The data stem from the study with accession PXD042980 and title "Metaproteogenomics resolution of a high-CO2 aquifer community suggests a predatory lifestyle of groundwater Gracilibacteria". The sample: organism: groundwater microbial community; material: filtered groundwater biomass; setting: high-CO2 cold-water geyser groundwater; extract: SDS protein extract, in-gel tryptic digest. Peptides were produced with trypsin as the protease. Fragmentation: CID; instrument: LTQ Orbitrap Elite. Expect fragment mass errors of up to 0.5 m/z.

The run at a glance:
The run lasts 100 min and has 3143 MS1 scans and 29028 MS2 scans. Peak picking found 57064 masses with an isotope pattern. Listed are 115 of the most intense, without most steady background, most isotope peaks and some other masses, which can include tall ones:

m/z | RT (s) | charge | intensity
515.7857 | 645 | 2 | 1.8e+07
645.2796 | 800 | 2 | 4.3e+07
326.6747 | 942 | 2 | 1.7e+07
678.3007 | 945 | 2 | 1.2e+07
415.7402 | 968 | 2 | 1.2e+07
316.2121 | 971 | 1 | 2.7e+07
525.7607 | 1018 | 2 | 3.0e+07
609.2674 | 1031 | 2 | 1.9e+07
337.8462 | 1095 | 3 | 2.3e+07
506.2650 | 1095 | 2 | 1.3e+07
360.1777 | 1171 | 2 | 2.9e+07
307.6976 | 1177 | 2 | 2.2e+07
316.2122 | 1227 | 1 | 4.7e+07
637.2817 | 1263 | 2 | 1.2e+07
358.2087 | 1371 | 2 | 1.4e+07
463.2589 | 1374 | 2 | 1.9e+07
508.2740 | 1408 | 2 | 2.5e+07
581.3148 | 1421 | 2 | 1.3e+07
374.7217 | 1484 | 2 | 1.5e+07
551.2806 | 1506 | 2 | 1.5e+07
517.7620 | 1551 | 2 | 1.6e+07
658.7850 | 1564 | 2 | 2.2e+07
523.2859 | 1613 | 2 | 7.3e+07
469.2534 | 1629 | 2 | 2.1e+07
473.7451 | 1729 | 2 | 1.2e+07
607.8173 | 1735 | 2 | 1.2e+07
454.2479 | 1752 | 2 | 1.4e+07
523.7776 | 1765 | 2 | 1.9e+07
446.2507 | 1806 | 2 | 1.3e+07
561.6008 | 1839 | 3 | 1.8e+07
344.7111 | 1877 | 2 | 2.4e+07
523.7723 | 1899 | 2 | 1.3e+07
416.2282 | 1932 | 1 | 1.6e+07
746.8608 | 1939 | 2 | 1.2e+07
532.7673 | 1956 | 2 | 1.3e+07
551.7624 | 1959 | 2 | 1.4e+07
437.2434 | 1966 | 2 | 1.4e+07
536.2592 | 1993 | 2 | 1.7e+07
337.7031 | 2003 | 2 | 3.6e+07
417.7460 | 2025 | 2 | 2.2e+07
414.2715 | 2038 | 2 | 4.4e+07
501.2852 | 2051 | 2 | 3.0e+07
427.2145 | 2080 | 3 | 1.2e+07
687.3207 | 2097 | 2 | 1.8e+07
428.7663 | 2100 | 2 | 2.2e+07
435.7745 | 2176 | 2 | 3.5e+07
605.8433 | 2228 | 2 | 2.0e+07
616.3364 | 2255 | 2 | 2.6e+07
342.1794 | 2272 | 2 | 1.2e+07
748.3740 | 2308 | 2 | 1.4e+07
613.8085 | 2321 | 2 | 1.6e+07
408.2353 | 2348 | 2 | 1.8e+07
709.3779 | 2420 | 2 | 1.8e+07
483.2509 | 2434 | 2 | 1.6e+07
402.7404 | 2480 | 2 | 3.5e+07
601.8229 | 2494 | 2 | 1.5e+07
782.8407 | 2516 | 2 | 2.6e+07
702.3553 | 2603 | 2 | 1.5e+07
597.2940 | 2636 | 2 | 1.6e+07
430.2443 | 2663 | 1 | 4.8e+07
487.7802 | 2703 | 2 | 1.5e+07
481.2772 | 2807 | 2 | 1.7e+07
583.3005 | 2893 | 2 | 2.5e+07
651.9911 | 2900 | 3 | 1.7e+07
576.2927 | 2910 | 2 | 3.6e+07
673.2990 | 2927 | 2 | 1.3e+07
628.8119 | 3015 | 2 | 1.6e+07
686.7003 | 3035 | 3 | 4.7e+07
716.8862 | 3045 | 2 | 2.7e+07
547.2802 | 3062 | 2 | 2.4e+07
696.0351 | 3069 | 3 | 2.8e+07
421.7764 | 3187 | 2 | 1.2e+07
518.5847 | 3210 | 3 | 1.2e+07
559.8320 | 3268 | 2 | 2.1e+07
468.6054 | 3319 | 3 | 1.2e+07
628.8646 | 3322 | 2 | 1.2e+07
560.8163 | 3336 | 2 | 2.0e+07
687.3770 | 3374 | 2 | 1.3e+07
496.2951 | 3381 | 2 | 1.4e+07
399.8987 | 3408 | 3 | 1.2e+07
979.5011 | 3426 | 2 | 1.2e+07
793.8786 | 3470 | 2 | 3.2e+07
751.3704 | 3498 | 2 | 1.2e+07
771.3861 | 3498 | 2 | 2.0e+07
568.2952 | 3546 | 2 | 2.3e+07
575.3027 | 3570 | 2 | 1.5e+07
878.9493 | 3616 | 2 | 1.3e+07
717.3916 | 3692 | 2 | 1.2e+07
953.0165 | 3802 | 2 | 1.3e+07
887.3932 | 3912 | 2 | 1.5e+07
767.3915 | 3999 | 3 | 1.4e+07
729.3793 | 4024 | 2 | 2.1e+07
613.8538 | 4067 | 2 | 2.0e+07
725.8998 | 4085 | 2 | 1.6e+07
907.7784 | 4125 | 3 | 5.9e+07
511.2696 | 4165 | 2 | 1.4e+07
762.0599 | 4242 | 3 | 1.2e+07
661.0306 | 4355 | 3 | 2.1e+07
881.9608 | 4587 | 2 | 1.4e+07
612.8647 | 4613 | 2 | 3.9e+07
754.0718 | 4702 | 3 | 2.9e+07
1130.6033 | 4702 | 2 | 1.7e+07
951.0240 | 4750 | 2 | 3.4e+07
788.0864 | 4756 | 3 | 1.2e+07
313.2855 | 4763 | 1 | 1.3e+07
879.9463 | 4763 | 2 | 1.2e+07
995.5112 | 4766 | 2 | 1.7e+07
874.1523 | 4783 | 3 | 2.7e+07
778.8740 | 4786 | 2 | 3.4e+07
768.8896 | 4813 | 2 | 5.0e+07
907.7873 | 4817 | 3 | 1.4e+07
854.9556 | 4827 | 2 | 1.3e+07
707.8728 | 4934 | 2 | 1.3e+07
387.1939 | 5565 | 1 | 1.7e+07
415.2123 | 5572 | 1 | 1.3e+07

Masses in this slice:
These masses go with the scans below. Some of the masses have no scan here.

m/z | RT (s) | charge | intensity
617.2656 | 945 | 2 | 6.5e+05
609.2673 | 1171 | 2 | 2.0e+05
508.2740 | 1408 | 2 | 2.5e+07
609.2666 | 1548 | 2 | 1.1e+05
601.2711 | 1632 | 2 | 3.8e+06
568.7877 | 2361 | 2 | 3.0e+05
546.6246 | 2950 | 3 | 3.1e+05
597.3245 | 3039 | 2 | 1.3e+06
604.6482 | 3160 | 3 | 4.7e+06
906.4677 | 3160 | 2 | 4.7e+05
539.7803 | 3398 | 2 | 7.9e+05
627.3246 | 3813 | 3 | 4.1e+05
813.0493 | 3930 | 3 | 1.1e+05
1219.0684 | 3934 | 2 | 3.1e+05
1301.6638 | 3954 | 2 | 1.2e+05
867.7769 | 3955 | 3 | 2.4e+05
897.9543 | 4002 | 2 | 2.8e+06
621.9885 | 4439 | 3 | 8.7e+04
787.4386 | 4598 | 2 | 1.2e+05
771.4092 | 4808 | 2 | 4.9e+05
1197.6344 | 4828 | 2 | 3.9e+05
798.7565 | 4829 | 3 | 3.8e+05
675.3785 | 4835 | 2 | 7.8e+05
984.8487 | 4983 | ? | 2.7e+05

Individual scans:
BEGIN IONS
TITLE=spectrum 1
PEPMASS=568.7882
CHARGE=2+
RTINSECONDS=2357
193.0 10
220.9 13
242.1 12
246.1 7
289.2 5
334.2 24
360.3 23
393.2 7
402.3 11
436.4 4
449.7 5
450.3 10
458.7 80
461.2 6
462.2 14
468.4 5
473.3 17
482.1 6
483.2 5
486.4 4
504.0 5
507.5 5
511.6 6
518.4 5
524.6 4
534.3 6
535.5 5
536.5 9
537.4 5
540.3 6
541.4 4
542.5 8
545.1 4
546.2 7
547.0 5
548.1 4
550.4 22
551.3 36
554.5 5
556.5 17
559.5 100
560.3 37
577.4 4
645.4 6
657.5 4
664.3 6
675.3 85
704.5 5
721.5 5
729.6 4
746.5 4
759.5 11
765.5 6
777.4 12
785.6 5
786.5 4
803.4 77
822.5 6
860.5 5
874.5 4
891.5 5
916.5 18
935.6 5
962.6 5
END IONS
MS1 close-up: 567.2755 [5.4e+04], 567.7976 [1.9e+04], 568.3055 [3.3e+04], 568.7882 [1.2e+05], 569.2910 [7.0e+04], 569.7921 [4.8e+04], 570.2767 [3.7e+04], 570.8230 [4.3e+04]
Assigned peaks:
193.0 a2
246.1 y2
334.2 b3
360.3 y3
402.3 y7^2+
458.7 y8^2+
462.2 b4
473.3 y4
540.3 y9^2+
559.5 p-H2O^2+
560.3 y5
577.4 b5
664.3 b6
675.3 y6
759.5 b7-H2O
777.4 b7
803.4 y7
874.5 b8-NH3
891.5 b8
916.5 y8
962.6 b9
What it could be:
- GYLQDSLNAR 0.99

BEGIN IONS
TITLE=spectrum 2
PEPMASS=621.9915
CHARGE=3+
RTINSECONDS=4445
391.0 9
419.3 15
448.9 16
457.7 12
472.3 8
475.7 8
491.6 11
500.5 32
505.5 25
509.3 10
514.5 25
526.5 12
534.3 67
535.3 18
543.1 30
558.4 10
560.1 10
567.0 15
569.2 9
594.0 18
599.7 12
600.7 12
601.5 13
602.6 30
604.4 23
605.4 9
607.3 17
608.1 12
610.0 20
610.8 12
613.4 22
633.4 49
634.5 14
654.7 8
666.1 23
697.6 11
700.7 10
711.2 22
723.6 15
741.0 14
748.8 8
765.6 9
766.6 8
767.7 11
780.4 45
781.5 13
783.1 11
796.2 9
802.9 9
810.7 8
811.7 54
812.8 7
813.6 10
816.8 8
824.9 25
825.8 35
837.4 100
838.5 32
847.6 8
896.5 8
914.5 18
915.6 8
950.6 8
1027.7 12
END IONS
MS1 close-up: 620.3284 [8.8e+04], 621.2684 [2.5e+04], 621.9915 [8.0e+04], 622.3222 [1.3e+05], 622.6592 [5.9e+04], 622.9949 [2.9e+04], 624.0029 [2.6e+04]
Assigned peaks:
419.3 y3
448.9 b8-H2O^2+
457.7 b8^2+
475.7 y8^2+
505.5 b9-H2O^2+
514.5 b9^2+
526.5 y9^2+
534.3 y4
535.3 y4 isotope
543.1 b10^2+
633.4 y5
634.5 y5 isotope
666.1 b12^2+
723.6 b13^2+
780.4 y6
781.5 y6 isotope
783.1 y13^2+
811.7 y14^2+
837.4 y7
838.5 y7 isotope
896.5 b8-H2O
914.5 b8
915.6 b8 isotope
950.6 y8
What it could be:
- LEGEREVTLGFVDLMR 0.99

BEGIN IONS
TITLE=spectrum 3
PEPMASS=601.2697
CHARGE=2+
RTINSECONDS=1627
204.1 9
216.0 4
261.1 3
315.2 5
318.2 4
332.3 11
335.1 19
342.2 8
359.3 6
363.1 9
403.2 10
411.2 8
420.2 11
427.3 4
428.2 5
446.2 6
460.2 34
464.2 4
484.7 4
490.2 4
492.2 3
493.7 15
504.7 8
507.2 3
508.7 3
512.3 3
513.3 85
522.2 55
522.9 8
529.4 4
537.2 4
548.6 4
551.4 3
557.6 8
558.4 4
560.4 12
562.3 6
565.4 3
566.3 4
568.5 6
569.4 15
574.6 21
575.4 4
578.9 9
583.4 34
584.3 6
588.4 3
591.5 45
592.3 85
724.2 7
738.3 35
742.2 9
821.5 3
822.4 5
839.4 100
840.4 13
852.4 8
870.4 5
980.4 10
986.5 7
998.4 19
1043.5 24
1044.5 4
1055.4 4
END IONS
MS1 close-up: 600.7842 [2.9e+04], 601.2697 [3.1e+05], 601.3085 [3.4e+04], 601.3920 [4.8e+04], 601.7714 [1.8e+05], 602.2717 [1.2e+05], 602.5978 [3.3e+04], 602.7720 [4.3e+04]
Assigned peaks:
204.1 y2
216.0 b3
315.2 y3-NH3
332.3 y3
403.2 y4
460.2 y5
493.7 y9^2+
513.3 y10-H2O^2+
522.2 y10^2+
591.5 y6
592.3 p-H2O^2+
724.2 b7-H2O
742.2 b7
852.4 b9-H2O
870.4 b9
980.4 b10-H2O
986.5 y9
998.4 b10
1043.5 y10
1044.5 y10 isotope
1055.4 b11
What it could be:
- ASGYTMMGAQGK 0.99

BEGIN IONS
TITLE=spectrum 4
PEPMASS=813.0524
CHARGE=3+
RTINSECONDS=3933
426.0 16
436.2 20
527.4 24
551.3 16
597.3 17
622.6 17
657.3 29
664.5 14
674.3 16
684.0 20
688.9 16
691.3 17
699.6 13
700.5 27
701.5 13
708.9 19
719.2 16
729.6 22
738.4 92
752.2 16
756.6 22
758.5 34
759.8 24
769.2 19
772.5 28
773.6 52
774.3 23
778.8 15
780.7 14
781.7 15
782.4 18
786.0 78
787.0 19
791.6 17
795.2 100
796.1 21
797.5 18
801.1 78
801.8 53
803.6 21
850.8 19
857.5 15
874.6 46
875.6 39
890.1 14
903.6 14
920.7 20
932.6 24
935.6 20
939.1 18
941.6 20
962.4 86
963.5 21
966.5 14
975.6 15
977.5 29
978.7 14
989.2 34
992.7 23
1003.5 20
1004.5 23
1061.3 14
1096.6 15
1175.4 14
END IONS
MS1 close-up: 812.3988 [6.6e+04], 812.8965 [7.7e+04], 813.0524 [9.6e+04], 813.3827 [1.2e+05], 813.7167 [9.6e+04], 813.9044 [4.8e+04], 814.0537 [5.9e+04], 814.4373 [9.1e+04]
Assigned peaks:
597.3 y5
674.3 y12^2+
688.9 b14^2+
719.2 b6
738.4 b15^2+
774.3 y14^2+
941.6 y18^2+
962.4 y8
963.5 y8 isotope
1003.5 b10
1061.3 y9
1175.4 y10
What it could be:
- QAGWLYGGGLSATNVSDYGTYEK 0.90

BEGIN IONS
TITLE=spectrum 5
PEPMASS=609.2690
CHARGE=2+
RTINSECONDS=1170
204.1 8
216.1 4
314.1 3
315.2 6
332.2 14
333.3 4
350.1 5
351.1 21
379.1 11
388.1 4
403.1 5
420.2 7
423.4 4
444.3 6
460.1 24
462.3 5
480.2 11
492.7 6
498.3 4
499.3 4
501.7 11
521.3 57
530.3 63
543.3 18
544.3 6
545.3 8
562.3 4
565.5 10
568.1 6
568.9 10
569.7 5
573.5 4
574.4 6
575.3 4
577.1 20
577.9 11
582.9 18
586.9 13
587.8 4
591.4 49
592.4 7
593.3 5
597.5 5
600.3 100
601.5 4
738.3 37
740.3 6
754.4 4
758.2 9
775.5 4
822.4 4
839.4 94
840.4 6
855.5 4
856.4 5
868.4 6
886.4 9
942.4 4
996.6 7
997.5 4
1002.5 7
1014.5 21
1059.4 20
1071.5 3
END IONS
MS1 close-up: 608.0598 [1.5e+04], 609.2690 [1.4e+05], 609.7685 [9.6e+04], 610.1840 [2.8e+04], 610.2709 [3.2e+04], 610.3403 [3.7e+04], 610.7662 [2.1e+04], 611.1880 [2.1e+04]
Compared with scan 3, the neutral mass is about 16.00 Da heavier. Recurring here: scan 3's b3, y2, y3, y4, y5 and y6. Shifted by that mass: that scan's b7 to 758.2, b9 to 886.4, b10 to 1014.5, b11 to 1071.5, y9 to 1002.5.
Assigned peaks:
204.1 y2
216.1 b3
314.1 y3-H2O
315.2 y3-NH3
332.2 y3
351.1 a4
379.1 b4
403.1 y4
420.2 y8^2+
460.1 y5
462.3 b5-H2O
480.2 b5
501.7 y9^2+
521.3 y10-H2O^2+
530.3 y10^2+
591.4 y6
592.4 y6 isotope
600.3 p-H2O^2+
738.3 y7
740.3 b7-H2O
758.2 b7
822.4 y8-NH3
839.4 y8
840.4 y8 isotope
868.4 b9-H2O
886.4 b9
1002.5 y9
1014.5 b10
1059.4 y10
1071.5 b11
What it could be:
- ASGYTM[+15.9949]MGAQGK 0.80
- ASGYTMM[+15.9949]GAQGK 0.15
The fragments leave the site open.

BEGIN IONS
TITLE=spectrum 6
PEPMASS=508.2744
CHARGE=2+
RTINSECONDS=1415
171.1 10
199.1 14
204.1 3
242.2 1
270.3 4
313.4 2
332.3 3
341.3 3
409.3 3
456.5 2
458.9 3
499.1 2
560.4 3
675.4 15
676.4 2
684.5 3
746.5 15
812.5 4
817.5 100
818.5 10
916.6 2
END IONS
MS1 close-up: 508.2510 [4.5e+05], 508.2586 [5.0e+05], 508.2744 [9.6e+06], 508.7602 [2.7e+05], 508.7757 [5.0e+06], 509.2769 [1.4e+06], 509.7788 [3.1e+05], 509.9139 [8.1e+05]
Assigned peaks: -
What it could be: no confident match

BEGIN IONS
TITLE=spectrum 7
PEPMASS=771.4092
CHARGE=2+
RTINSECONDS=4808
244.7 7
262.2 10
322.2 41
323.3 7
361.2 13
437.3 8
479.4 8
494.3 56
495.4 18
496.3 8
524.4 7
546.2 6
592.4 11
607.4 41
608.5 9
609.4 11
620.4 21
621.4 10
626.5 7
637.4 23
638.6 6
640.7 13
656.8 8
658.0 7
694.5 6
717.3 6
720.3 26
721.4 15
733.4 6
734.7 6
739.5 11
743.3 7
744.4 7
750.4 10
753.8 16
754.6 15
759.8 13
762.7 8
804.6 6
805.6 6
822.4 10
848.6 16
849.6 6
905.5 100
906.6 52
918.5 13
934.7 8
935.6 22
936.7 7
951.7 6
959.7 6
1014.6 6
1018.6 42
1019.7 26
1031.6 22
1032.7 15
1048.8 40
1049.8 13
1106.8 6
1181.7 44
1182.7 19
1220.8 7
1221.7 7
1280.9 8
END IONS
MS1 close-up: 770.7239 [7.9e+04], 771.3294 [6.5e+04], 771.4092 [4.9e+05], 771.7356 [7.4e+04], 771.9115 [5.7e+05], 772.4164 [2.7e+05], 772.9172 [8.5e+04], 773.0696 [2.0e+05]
Assigned peaks:
262.2 b2
322.2 y2
361.2 b3
437.3 y3
494.3 y4
495.4 y4 isotope
524.4 b4
607.4 y5
608.5 y5 isotope
609.4 a5
620.4 b5-NH3
621.4 b5-NH3 isotope
637.4 b5
638.6 b5 isotope
694.5 b6
720.3 y6
721.4 y6 isotope
762.7 p-H2O^2+
822.4 b7
848.6 y7
849.6 y7 isotope
905.5 y8
906.6 y8 isotope
918.5 b8-NH3
935.6 b8
936.7 b8 isotope
1018.6 y9
1019.7 y9 isotope
1031.6 b9-NH3
1032.7 b9-NH3 isotope
1048.8 b9
1049.8 b9 isotope
1181.7 y10
1182.7 y10 isotope
1220.8 b11
1221.7 b11 isotope
1280.9 y11
What it could be:
- FNVYLGQILGDFR 0.99

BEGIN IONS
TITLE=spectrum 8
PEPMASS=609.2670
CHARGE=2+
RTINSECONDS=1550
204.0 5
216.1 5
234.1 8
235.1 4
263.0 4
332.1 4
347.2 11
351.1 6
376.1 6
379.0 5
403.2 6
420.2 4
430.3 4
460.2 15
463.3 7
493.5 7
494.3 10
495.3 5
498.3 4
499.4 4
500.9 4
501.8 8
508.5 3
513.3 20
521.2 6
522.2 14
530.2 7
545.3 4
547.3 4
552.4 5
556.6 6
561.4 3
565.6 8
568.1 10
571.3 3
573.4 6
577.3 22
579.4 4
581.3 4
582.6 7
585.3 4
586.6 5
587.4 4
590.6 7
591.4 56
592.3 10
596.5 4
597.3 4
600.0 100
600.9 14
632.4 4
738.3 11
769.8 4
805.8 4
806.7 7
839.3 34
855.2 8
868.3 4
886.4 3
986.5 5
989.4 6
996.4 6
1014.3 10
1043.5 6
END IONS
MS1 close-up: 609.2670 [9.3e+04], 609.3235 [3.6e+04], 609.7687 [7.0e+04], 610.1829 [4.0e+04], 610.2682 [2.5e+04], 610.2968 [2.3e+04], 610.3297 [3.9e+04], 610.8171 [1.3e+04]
Relative to scan 3, the neutral mass is about 15.99 Da heavier. Recurring here: that scan's b3, y2, y3, y4, y5 and y6. Moved by the same mass, divided by the ion's charge: that scan's b9 to 886.4, b10 to 1014.3, y9^2+ to 501.8, y10^2+ to 530.2.
Assigned peaks:
204.0 y2
216.1 b3
332.1 y3
351.1 a4
403.2 y4
460.2 y5
501.8 y9^2+
530.2 y10^2+
591.4 y6
592.3 y6 isotope
600.0 p-H2O^2+
738.3 y7
839.3 y8
868.3 b9-H2O
886.4 b9
996.4 b10-H2O
1014.3 b10
What it could be:
- ASGYTM[+15.9949]MGAQGK 0.95

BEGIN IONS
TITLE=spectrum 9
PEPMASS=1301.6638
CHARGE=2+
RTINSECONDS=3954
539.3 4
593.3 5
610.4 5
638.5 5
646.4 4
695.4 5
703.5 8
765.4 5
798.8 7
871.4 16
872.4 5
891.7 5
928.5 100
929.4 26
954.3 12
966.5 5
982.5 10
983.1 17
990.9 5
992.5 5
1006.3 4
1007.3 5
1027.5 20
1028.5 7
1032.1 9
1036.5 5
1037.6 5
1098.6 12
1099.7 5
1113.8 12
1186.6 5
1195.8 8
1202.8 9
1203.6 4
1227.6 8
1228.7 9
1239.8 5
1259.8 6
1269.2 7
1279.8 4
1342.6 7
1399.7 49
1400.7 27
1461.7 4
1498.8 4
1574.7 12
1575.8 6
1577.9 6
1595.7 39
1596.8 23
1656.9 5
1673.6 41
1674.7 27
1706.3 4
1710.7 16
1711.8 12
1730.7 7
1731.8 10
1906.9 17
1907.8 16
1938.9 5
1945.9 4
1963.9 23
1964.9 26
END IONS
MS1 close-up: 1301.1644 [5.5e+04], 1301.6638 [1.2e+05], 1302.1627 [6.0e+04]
Assigned peaks:
539.3 b4
610.4 a5
638.5 b5
646.4 y6
695.4 b6
703.5 y7
871.4 y9
872.4 y9 isotope
928.5 y10
929.4 y10 isotope
954.3 y20^2+
982.5 y21^2+
1027.5 y11
1028.5 y11 isotope
1032.1 y22^2+
1098.6 y12
1099.7 y12 isotope
1113.8 y23^2+
1227.6 y13
1259.8 b12
1342.6 y14
1399.7 y15
1400.7 y15 isotope
1498.8 y16
1574.7 b15
1575.8 b15 isotope
1595.7 y17
1596.8 y17 isotope
1673.6 b16
1674.7 b16 isotope
1710.7 y18
1711.8 y18 isotope
1730.7 b17
1906.9 y20
1907.8 y20 isotope
1938.9 b20-NH3
1945.9 y21-H2O
1963.9 y21
1964.9 y21 isotope
What it could be:
- VIYYVGPVDPVGDEAVGPAGPTTATR as its M+1 isotope 0.99

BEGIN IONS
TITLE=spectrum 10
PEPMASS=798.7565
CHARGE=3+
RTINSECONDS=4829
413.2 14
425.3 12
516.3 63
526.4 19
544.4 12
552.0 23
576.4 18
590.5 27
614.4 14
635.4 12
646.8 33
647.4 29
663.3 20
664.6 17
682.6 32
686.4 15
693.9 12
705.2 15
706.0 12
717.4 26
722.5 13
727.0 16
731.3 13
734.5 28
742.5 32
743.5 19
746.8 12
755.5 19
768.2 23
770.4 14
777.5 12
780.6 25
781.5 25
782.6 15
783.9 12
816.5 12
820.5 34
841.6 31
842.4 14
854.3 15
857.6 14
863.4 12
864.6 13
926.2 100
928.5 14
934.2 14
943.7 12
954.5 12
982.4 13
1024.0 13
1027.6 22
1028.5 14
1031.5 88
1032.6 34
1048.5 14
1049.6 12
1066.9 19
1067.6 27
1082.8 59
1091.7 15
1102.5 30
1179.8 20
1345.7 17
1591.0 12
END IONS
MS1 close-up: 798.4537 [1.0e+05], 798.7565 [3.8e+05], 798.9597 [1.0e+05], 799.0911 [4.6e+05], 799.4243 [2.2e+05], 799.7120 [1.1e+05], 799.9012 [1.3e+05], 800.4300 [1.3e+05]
Assigned peaks:
413.2 b4-H2O
516.3 y10^2+ or a5
526.4 b5-H2O
544.4 b5
552.0 y11^2+
576.4 y5
646.8 b11^2+
663.3 y6
682.6 b12^2+
717.4 y7-NH3
731.3 b13^2+
734.5 y7
746.8 y14^2+
857.6 b16-H2O^2+
863.4 y8
926.2 y17^2+
982.4 y18^2+
1031.5 y10
1032.6 y10 isotope
1048.5 b9-H2O
1082.8 y20^2+
1102.5 y11
1179.8 b10
What it could be:
- TELSIPVYYIIAPAEASSNLSR 0.99

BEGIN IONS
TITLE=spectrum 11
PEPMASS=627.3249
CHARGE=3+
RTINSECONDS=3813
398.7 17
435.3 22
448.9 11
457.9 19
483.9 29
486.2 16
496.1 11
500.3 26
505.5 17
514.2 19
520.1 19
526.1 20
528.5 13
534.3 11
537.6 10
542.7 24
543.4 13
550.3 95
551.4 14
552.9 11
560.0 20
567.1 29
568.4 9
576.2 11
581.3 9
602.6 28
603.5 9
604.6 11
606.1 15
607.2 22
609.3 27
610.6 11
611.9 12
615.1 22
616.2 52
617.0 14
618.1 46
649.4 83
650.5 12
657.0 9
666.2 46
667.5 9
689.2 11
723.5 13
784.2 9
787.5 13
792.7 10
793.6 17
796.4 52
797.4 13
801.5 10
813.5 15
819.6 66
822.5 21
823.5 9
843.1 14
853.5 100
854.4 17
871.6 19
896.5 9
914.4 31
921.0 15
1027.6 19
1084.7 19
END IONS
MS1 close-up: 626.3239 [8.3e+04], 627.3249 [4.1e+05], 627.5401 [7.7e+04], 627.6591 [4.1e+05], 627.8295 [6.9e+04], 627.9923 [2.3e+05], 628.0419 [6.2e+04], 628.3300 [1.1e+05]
Compared with scan 2, the neutral mass is about 16.00 Da heavier. Shared peaks include that scan's b8, b8^2+, b10^2+, b12^2+ and b13^2+. Moved by the same mass: that scan's y3 to 435.3, y4 to 550.3, y5 to 649.4, y6 to 796.4, y7 to 853.5.
Assigned peaks:
435.3 y3
457.9 b8^2+
483.9 y8^2+
542.7 b10^2+
550.3 y4
551.4 y4 isotope
616.2 b11^2+
649.4 y5
650.5 y5 isotope
666.2 b12^2+
723.5 b13^2+
796.4 y6
797.4 y6 isotope
813.5 b7
819.6 y14^2+
853.5 y7
854.4 y7 isotope
896.5 b8-H2O
914.4 b8
1027.6 b9
1084.7 b10
What it could be:
- LEGEREVTLGFVDLM[+15.9949]R 0.99

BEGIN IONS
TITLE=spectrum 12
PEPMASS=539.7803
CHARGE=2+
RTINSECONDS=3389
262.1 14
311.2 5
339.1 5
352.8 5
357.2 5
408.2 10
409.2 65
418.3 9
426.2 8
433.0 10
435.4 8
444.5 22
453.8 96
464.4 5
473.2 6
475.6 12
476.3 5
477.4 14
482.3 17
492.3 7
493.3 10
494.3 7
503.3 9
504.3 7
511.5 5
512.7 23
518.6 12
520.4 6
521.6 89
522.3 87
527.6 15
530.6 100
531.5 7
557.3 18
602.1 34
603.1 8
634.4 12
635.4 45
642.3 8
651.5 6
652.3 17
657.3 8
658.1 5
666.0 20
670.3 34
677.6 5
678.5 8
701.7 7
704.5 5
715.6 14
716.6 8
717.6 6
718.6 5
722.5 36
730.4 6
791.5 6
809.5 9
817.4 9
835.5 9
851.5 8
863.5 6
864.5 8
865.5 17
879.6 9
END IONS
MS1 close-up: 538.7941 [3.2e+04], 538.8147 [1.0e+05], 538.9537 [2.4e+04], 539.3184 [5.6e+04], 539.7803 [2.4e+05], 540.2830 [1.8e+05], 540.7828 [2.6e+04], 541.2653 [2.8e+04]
Assigned peaks:
262.1 y2
339.1 b4-H2O
357.2 b4
409.2 y3
426.2 b5-H2O
453.8 y8^2+
482.3 y9^2+
522.3 y4
530.6 p-H2O^2+
557.3 b6
635.4 y5
652.3 b7-H2O
670.3 b7
704.5 y6-H2O
722.5 y6
791.5 y7-H2O
809.5 y7
817.4 b8
What it could be:
- DGPSSLIFSR 0.99

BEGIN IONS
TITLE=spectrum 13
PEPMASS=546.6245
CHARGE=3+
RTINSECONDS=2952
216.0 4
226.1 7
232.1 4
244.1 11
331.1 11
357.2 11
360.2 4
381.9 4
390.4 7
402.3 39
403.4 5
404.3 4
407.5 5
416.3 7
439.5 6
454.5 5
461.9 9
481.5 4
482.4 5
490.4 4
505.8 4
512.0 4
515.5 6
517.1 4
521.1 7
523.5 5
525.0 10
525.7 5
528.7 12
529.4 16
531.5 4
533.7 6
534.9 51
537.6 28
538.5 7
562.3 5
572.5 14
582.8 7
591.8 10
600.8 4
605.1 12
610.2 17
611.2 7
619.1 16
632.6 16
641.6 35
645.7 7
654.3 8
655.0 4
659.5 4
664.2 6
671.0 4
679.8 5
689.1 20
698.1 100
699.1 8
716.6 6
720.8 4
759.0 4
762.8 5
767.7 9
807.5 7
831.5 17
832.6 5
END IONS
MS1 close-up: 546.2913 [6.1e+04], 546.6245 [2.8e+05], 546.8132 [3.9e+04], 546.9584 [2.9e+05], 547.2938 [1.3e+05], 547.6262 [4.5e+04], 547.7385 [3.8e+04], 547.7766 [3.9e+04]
Assigned peaks:
226.1 b2-H2O
232.1 y2
244.1 b2
331.1 y3
357.2 b3
402.3 y4
403.4 y4 isotope
416.3 y9^2+
461.9 b8^2+
515.5 y5
525.0 b10-H2O^2+
572.5 y6
591.8 y12^2+
619.1 b12^2+
632.6 y13-H2O^2+
641.6 y13^2+
654.3 b13^2+
659.5 y7
689.1 y14-H2O^2+
698.1 y14^2+
716.6 y8
807.5 b7
831.5 y9
832.6 y9 isotope
What it could be:
- NELVHTLN[+0.9840]GSGLAVGR 0.99

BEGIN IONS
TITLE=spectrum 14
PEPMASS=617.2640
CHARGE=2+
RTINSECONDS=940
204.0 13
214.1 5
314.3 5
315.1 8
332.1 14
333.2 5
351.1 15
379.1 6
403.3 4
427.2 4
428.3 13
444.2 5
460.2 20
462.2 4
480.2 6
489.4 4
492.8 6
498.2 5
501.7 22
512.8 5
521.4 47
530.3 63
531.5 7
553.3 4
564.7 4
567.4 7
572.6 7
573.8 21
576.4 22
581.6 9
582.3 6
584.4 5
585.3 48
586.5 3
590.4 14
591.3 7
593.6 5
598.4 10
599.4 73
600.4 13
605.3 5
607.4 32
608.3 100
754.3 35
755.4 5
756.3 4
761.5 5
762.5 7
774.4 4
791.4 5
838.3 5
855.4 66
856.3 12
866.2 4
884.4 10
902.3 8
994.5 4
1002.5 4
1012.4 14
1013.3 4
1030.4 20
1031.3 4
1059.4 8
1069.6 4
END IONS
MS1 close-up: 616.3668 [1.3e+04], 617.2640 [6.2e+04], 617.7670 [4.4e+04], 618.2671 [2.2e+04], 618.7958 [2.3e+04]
Relative to scan 8, this peptide measures about 15.99 Da heavier. Shared peaks include that scan's y2, y3, y4 and y5. Moved by the same mass: that scan's b9 to 902.3, b10 to 1030.4, y6 to 607.4, y7 to 754.3, y8 to 855.4.
Assigned peaks:
204.0 y2
315.1 y3-NH3
332.1 y3
351.1 a4
379.1 b4
403.3 y4
428.3 y8^2+
460.2 y5
462.2 b5-H2O
480.2 b5
607.4 y6
608.3 p-H2O^2+
754.3 y7
755.4 y7 isotope
774.4 b7
838.3 y8-NH3
855.4 y8
856.3 y8 isotope
884.4 b9-H2O
902.3 b9
1012.4 b10-H2O
1030.4 b10
1031.3 b10 isotope
1059.4 a11
What it could be:
- ASGYTM[+15.9949]M[+15.9949]GAQGK 0.99

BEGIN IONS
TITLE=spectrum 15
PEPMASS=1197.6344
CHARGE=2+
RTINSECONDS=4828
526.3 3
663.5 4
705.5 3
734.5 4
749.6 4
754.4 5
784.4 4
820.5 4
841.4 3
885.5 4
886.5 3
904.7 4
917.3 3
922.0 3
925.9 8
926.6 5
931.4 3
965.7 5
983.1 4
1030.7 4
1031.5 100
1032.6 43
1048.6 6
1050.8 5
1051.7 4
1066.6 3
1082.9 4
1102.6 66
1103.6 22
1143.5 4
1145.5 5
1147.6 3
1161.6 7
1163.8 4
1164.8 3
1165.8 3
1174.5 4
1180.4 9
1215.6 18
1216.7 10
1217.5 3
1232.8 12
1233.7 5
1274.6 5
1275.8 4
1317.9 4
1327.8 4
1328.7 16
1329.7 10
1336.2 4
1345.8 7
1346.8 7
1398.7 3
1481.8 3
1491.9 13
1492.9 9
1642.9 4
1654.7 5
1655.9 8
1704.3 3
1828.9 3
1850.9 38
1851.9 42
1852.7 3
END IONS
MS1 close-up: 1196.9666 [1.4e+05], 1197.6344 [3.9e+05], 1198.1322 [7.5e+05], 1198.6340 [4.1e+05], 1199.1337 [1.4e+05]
Same neutral mass as scan 10, at another charge and at about the same time. Recurring here: scan 10's y6, y7, y10 and y11.
Assigned peaks:
526.3 b5-H2O
663.5 y6
734.5 y7
885.5 b8-H2O
1031.5 y10
1032.6 y10 isotope
1048.6 b9-H2O
1066.6 b9
1102.6 y11
1103.6 y11 isotope
1161.6 b10-H2O
1215.6 y12
1216.7 y12 isotope
1274.6 b11-H2O
1275.8 b11-H2O isotope
1328.7 y13
1329.7 y13 isotope
1345.8 b12-H2O
1346.8 b12-H2O isotope
1491.9 y14
1492.9 y14 isotope
1642.9 b15-H2O
1654.7 y15
1850.9 y17
1851.9 y17 isotope
What it could be:
- TELSIPVYYIIAPAEASSNLSR 0.99

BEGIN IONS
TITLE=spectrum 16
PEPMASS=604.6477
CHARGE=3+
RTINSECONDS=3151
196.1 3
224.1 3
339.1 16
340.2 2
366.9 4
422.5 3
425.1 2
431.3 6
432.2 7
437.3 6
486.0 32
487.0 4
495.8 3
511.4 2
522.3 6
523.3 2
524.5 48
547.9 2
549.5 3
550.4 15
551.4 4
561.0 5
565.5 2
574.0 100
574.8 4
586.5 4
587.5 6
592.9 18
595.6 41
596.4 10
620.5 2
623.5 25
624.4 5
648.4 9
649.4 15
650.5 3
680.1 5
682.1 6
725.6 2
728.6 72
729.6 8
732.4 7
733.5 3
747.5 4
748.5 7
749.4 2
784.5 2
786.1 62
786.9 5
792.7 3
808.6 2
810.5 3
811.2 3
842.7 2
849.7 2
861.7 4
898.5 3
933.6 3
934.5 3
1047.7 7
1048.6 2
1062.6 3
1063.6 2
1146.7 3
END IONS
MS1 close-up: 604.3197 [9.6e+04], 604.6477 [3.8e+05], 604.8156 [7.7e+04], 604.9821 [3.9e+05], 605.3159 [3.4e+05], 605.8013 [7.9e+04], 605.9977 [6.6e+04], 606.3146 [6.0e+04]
Assigned peaks:
339.1 b3-H2O
432.2 y4
437.3 b4-NH3
486.0 y13^3+
495.8 y8^2+
524.5 y9^2+
550.4 b5-NH3
551.4 b5-NH3 isotope
574.0 y10^2+
595.6 y5
596.4 y5 isotope
623.5 y11^2+
648.4 b6-H2O
649.4 b6-NH3
650.5 b6-NH3 isotope
680.1 y12^2+
728.6 y13^2+
732.4 y6
733.5 y6 isotope
747.5 b7-H2O
748.5 b7-NH3
749.4 b7-NH3 isotope
786.1 y14^2+
842.7 y15^2+
861.7 y7
933.6 b9-H2O
1047.7 y9
1048.6 y9 isotope
1062.6 b10-H2O
1063.6 b10-H2O isotope
1146.7 y10
What it could be:
- QLDPLVVGEEHYSVAR 0.99

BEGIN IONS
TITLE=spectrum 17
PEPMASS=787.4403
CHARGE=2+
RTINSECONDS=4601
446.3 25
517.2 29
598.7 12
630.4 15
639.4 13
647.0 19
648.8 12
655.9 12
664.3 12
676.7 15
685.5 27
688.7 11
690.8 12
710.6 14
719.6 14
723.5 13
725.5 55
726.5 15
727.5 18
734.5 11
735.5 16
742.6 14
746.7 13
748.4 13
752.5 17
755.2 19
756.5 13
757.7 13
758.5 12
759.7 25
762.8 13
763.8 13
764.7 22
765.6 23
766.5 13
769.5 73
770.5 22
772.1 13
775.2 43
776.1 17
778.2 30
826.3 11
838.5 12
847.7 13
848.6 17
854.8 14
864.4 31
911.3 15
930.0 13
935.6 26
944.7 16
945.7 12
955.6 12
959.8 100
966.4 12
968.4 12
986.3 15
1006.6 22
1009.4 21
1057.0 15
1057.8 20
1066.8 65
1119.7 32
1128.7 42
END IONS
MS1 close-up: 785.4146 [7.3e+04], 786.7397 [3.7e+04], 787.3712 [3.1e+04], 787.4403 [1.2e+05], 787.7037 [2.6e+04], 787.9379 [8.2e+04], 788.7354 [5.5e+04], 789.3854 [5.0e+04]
Assigned peaks:
446.3 y4
517.2 y5
630.4 y6
639.4 b6
710.6 b7
864.4 y8
935.6 y9
944.7 b9
945.7 b9 isotope
1006.6 y10
1057.8 b10
1119.7 y11
1128.7 b11
What it could be:
- NQLVLAAAYLAGVDR 0.98

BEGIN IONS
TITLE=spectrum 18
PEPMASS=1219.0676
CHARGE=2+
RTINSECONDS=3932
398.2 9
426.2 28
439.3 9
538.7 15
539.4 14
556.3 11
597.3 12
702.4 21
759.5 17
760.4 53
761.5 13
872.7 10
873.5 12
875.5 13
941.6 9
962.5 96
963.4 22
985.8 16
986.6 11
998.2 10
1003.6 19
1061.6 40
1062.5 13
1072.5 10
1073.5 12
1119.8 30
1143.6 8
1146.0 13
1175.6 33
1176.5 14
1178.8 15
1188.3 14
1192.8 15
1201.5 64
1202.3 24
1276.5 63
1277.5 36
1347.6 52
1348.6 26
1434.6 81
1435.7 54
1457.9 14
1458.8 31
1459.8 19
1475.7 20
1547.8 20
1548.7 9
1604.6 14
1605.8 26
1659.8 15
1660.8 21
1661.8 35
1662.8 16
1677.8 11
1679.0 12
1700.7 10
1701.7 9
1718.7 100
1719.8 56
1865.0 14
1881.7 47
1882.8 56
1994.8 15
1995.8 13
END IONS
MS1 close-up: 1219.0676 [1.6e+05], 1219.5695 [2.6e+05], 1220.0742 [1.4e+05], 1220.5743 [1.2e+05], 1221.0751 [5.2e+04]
Same neutral mass as scan 4, at another charge and at about the same time. Shared peaks include that scan's b10, y5, y8, y9, y10 and y18^2+.
Assigned peaks:
426.2 b4-NH3
439.3 y3
539.4 b5-NH3
556.3 b5
597.3 y5
702.4 b6-NH3
760.4 y6
761.5 y6 isotope
873.5 b9-NH3
875.5 y7
941.6 y18^2+
962.5 y8
963.4 y8 isotope
998.2 y19^2+
1003.6 b10
1061.6 y9
1062.5 y9 isotope
1072.5 b11-H2O
1073.5 b11-NH3
1119.8 y21^2+
1143.6 b12-H2O
1175.6 y10
1176.5 y10 isotope
1276.5 y11
1277.5 y11 isotope
1347.6 y12
1348.6 y12 isotope
1434.6 y13
1435.7 y13 isotope
1458.8 b15-NH3
1459.8 b15-NH3 isotope
1475.7 b15
1547.8 y14
1548.7 y14 isotope
1604.6 y15
1659.8 b17-H2O
1660.8 b17-NH3
1661.8 y16
1662.8 y16 isotope
1677.8 b17
1700.7 y17-H2O
1701.7 y17-H2O isotope
1718.7 y17
1719.8 y17 isotope
1881.7 y18
1882.8 y18 isotope
What it could be:
- QAGWLYGGGLSATNVSDYGTYEK 0.99

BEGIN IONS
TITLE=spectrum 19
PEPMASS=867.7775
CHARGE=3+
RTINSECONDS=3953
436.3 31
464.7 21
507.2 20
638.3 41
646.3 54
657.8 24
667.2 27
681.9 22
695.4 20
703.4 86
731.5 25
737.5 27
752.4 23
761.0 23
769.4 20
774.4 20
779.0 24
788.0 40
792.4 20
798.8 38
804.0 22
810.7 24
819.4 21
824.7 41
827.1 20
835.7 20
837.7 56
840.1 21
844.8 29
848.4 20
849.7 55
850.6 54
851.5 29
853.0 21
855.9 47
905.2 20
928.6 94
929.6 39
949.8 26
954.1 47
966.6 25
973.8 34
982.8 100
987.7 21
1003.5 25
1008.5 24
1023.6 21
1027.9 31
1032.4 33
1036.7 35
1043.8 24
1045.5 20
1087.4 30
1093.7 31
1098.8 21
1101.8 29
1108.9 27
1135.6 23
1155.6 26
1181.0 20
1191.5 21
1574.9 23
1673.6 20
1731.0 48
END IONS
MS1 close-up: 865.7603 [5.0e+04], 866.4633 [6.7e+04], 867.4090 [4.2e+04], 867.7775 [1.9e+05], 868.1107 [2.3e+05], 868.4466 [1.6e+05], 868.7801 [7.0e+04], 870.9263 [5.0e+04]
Assigned peaks:
436.3 y9^2+
638.3 b5
646.3 y6
695.4 b6
703.4 y7
752.4 b14^2+
774.4 y8
779.0 b15-H2O^2+
788.0 b15^2+
792.4 b7
798.8 y17^2+
837.7 b16^2+
855.9 y18^2+
928.6 y10
929.6 y10 isotope
954.1 y20^2+
982.8 y21^2+
1032.4 y22^2+
1098.8 y12
1574.9 b15
1731.0 b17
What it could be:
- VIYYVGPVDPVGDEAVGPAGPTTATR 0.99

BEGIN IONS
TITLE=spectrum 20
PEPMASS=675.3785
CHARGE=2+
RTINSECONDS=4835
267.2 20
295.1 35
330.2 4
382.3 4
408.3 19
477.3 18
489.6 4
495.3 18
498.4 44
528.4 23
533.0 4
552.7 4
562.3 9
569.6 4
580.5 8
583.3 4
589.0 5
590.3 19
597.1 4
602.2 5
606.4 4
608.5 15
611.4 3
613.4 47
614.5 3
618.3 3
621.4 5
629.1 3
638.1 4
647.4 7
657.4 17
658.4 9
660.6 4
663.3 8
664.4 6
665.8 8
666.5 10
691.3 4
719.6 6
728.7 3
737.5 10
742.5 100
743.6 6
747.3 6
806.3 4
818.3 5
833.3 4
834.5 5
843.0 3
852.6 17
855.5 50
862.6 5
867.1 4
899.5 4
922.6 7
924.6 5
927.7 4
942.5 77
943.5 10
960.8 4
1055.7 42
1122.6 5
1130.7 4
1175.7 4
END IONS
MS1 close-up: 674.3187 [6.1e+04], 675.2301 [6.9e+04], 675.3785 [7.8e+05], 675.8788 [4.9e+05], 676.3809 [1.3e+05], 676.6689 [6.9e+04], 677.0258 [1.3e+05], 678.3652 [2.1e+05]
Assigned peaks:
267.2 a2
295.1 b2
408.3 b3
477.3 b4-H2O
495.3 b4
498.4 y4
528.4 y9^2+
580.5 a5
590.3 b5-H2O
608.5 b5
613.4 y5
614.5 y5 isotope
666.5 p-H2O^2+
737.5 b6
742.5 y6
743.6 y6 isotope
834.5 b7-H2O
852.6 b7
855.5 y7
924.6 y8-H2O
942.5 y8
943.5 y8 isotope
1055.7 y9
1175.7 b10
What it could be:
- FFLSLEDPLLR 0.99

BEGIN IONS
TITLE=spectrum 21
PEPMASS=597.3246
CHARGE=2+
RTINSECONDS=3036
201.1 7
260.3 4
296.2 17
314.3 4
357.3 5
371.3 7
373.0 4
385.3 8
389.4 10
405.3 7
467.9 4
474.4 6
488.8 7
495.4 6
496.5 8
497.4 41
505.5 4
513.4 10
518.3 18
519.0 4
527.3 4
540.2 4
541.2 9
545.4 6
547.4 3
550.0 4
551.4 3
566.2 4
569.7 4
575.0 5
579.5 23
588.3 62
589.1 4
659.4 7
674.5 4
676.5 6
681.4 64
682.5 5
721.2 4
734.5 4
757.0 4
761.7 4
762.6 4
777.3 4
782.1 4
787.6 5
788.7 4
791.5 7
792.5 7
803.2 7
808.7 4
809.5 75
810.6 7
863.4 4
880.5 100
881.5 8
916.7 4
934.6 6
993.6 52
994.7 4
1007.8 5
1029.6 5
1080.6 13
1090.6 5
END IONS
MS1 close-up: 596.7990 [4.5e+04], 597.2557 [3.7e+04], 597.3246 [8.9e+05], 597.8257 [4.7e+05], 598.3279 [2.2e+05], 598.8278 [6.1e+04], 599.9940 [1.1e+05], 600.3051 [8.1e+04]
Assigned peaks:
201.1 b2
260.3 y2
296.2 b3-H2O
314.3 b3
357.3 a4
371.3 y3-H2O
385.3 b4
389.4 y3
405.3 y6^2+
495.4 b5-H2O
497.4 y8^2+
513.4 b5
518.3 y4
541.2 y9^2+
588.3 p-H2O^2+
659.4 b6-NH3
676.5 b6
681.4 y5
682.5 y5 isotope
787.6 b7-H2O
791.5 y6-H2O
792.5 y6-NH3
809.5 y6
810.6 y6 isotope
880.5 y7
881.5 y7 isotope
934.6 b8
993.6 y8
994.7 y8 isotope
1029.6 b9-H2O
1080.6 y9
What it could be:
- LSLAQYEELK 0.99

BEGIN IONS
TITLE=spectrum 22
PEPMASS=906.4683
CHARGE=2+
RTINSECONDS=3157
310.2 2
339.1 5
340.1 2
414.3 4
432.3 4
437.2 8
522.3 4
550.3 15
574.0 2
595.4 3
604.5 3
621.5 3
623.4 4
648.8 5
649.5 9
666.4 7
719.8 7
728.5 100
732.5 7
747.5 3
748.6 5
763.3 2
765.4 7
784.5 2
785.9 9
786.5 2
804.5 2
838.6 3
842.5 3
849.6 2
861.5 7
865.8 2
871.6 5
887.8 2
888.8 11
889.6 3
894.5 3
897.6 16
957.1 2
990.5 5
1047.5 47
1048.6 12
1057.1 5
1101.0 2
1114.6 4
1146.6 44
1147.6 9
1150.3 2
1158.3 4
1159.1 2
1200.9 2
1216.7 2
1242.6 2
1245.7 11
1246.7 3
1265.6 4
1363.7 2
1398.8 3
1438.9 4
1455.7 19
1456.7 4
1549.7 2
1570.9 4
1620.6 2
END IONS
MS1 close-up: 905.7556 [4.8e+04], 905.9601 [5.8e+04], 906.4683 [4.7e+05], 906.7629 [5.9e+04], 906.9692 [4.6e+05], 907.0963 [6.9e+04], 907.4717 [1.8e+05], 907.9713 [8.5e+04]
Same neutral mass as scan 16, at another charge and at about the same time. Recurring here: scan 16's y7, y9, y10, y10^2+, y11^2+, y13^2+, y14^2+ and y15^2+.
Assigned peaks:
339.1 b3-H2O
414.3 y4-H2O
432.3 y4
437.2 b4-NH3
550.3 b5-NH3
574.0 y10^2+
595.4 y5
623.4 y11^2+
649.5 b6-NH3
666.4 b6
728.5 y13^2+
732.5 y6
747.5 b7-H2O
748.6 b7-NH3
765.4 b7
785.9 y14^2+
804.5 b8-H2O
842.5 y15^2+
861.5 y7
897.6 p-H2O^2+
990.5 y8
1047.5 y9
1048.6 y9 isotope
1146.6 y10
1147.6 y10 isotope
1245.7 y11
1246.7 y11 isotope
1363.7 b12-NH3
1438.9 y13-NH3
1455.7 y13
1456.7 y13 isotope
1549.7 b14-NH3
1570.9 y14
What it could be:
- QLDPLVVGEEHYSVAR 0.99

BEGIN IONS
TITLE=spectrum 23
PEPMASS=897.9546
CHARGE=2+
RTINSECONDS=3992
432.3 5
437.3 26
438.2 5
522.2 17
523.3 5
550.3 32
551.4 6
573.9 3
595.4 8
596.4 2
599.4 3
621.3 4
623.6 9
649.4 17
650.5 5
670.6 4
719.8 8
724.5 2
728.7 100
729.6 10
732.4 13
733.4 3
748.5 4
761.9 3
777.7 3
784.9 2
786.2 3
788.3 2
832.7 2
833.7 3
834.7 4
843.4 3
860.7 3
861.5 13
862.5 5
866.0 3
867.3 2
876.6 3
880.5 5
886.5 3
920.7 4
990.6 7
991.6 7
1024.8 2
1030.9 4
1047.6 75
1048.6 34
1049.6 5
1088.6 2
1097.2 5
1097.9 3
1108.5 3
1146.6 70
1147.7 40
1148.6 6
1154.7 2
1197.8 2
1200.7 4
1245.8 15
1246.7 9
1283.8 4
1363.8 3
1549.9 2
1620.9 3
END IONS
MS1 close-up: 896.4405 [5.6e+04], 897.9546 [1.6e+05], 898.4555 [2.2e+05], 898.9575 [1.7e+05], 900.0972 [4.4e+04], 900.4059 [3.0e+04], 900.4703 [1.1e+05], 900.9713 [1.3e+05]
Against scan 16, this peptide measures about 17.03 Da lighter. The peaks in common include that scan's y5, y6, y7, y9, y10, y10^2+, y11^2+ and y13^2+.
Assigned peaks:
432.3 y4
437.3 b4
438.2 b4 isotope
522.2 a5
550.3 b5
551.4 b5 isotope
573.9 y10^2+
595.4 y5
596.4 y5 isotope
621.3 a6
623.6 y11^2+
649.4 b6
650.5 b6 isotope
728.7 y13^2+
732.4 y6
733.4 y6 isotope
748.5 b7
843.4 y7-H2O
861.5 y7
862.5 y7 isotope
990.6 y8
1047.6 y9
1048.6 y9 isotope
1146.6 y10
1147.7 y10 isotope
1200.7 b11
1245.8 y11
1246.7 y11 isotope
1363.8 b12
1549.9 b14
1620.9 b15
What it could be:
- [-17.0265]-QLDPLVVGEEHYSVAR 0.99

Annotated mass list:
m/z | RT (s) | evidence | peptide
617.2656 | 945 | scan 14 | ASGYTM[+15.9949]M[+15.9949]GAQGK
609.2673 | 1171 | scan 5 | ASGYTM[+15.9949]MGAQGK (site uncertain)
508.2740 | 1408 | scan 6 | unknown
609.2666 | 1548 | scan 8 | ASGYTM[+15.9949]MGAQGK
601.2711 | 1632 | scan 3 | ASGYTMMGAQGK
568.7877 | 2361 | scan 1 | GYLQDSLNAR
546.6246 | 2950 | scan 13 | NELVHTLN[+0.9840]GSGLAVGR
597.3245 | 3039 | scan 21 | LSLAQYEELK
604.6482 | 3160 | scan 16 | QLDPLVVGEEHYSVAR
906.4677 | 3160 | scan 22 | QLDPLVVGEEHYSVAR
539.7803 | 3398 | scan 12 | DGPSSLIFSR
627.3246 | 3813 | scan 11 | LEGEREVTLGFVDLM[+15.9949]R
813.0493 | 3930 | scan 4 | QAGWLYGGGLSATNVSDYGTYEK
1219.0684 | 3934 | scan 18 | QAGWLYGGGLSATNVSDYGTYEK
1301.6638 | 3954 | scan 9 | VIYYVGPVDPVGDEAVGPAGPTTATR as its M+1 isotope
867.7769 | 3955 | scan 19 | VIYYVGPVDPVGDEAVGPAGPTTATR
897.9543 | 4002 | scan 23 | [-17.0265]-QLDPLVVGEEHYSVAR
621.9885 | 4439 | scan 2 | LEGEREVTLGFVDLMR
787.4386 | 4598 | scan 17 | NQLVLAAAYLAGVDR
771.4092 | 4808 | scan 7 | FNVYLGQILGDFR
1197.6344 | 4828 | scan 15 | TELSIPVYYIIAPAEASSNLSR
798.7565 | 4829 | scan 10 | TELSIPVYYIIAPAEASSNLSR
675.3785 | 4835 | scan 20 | FFLSLEDPLLR
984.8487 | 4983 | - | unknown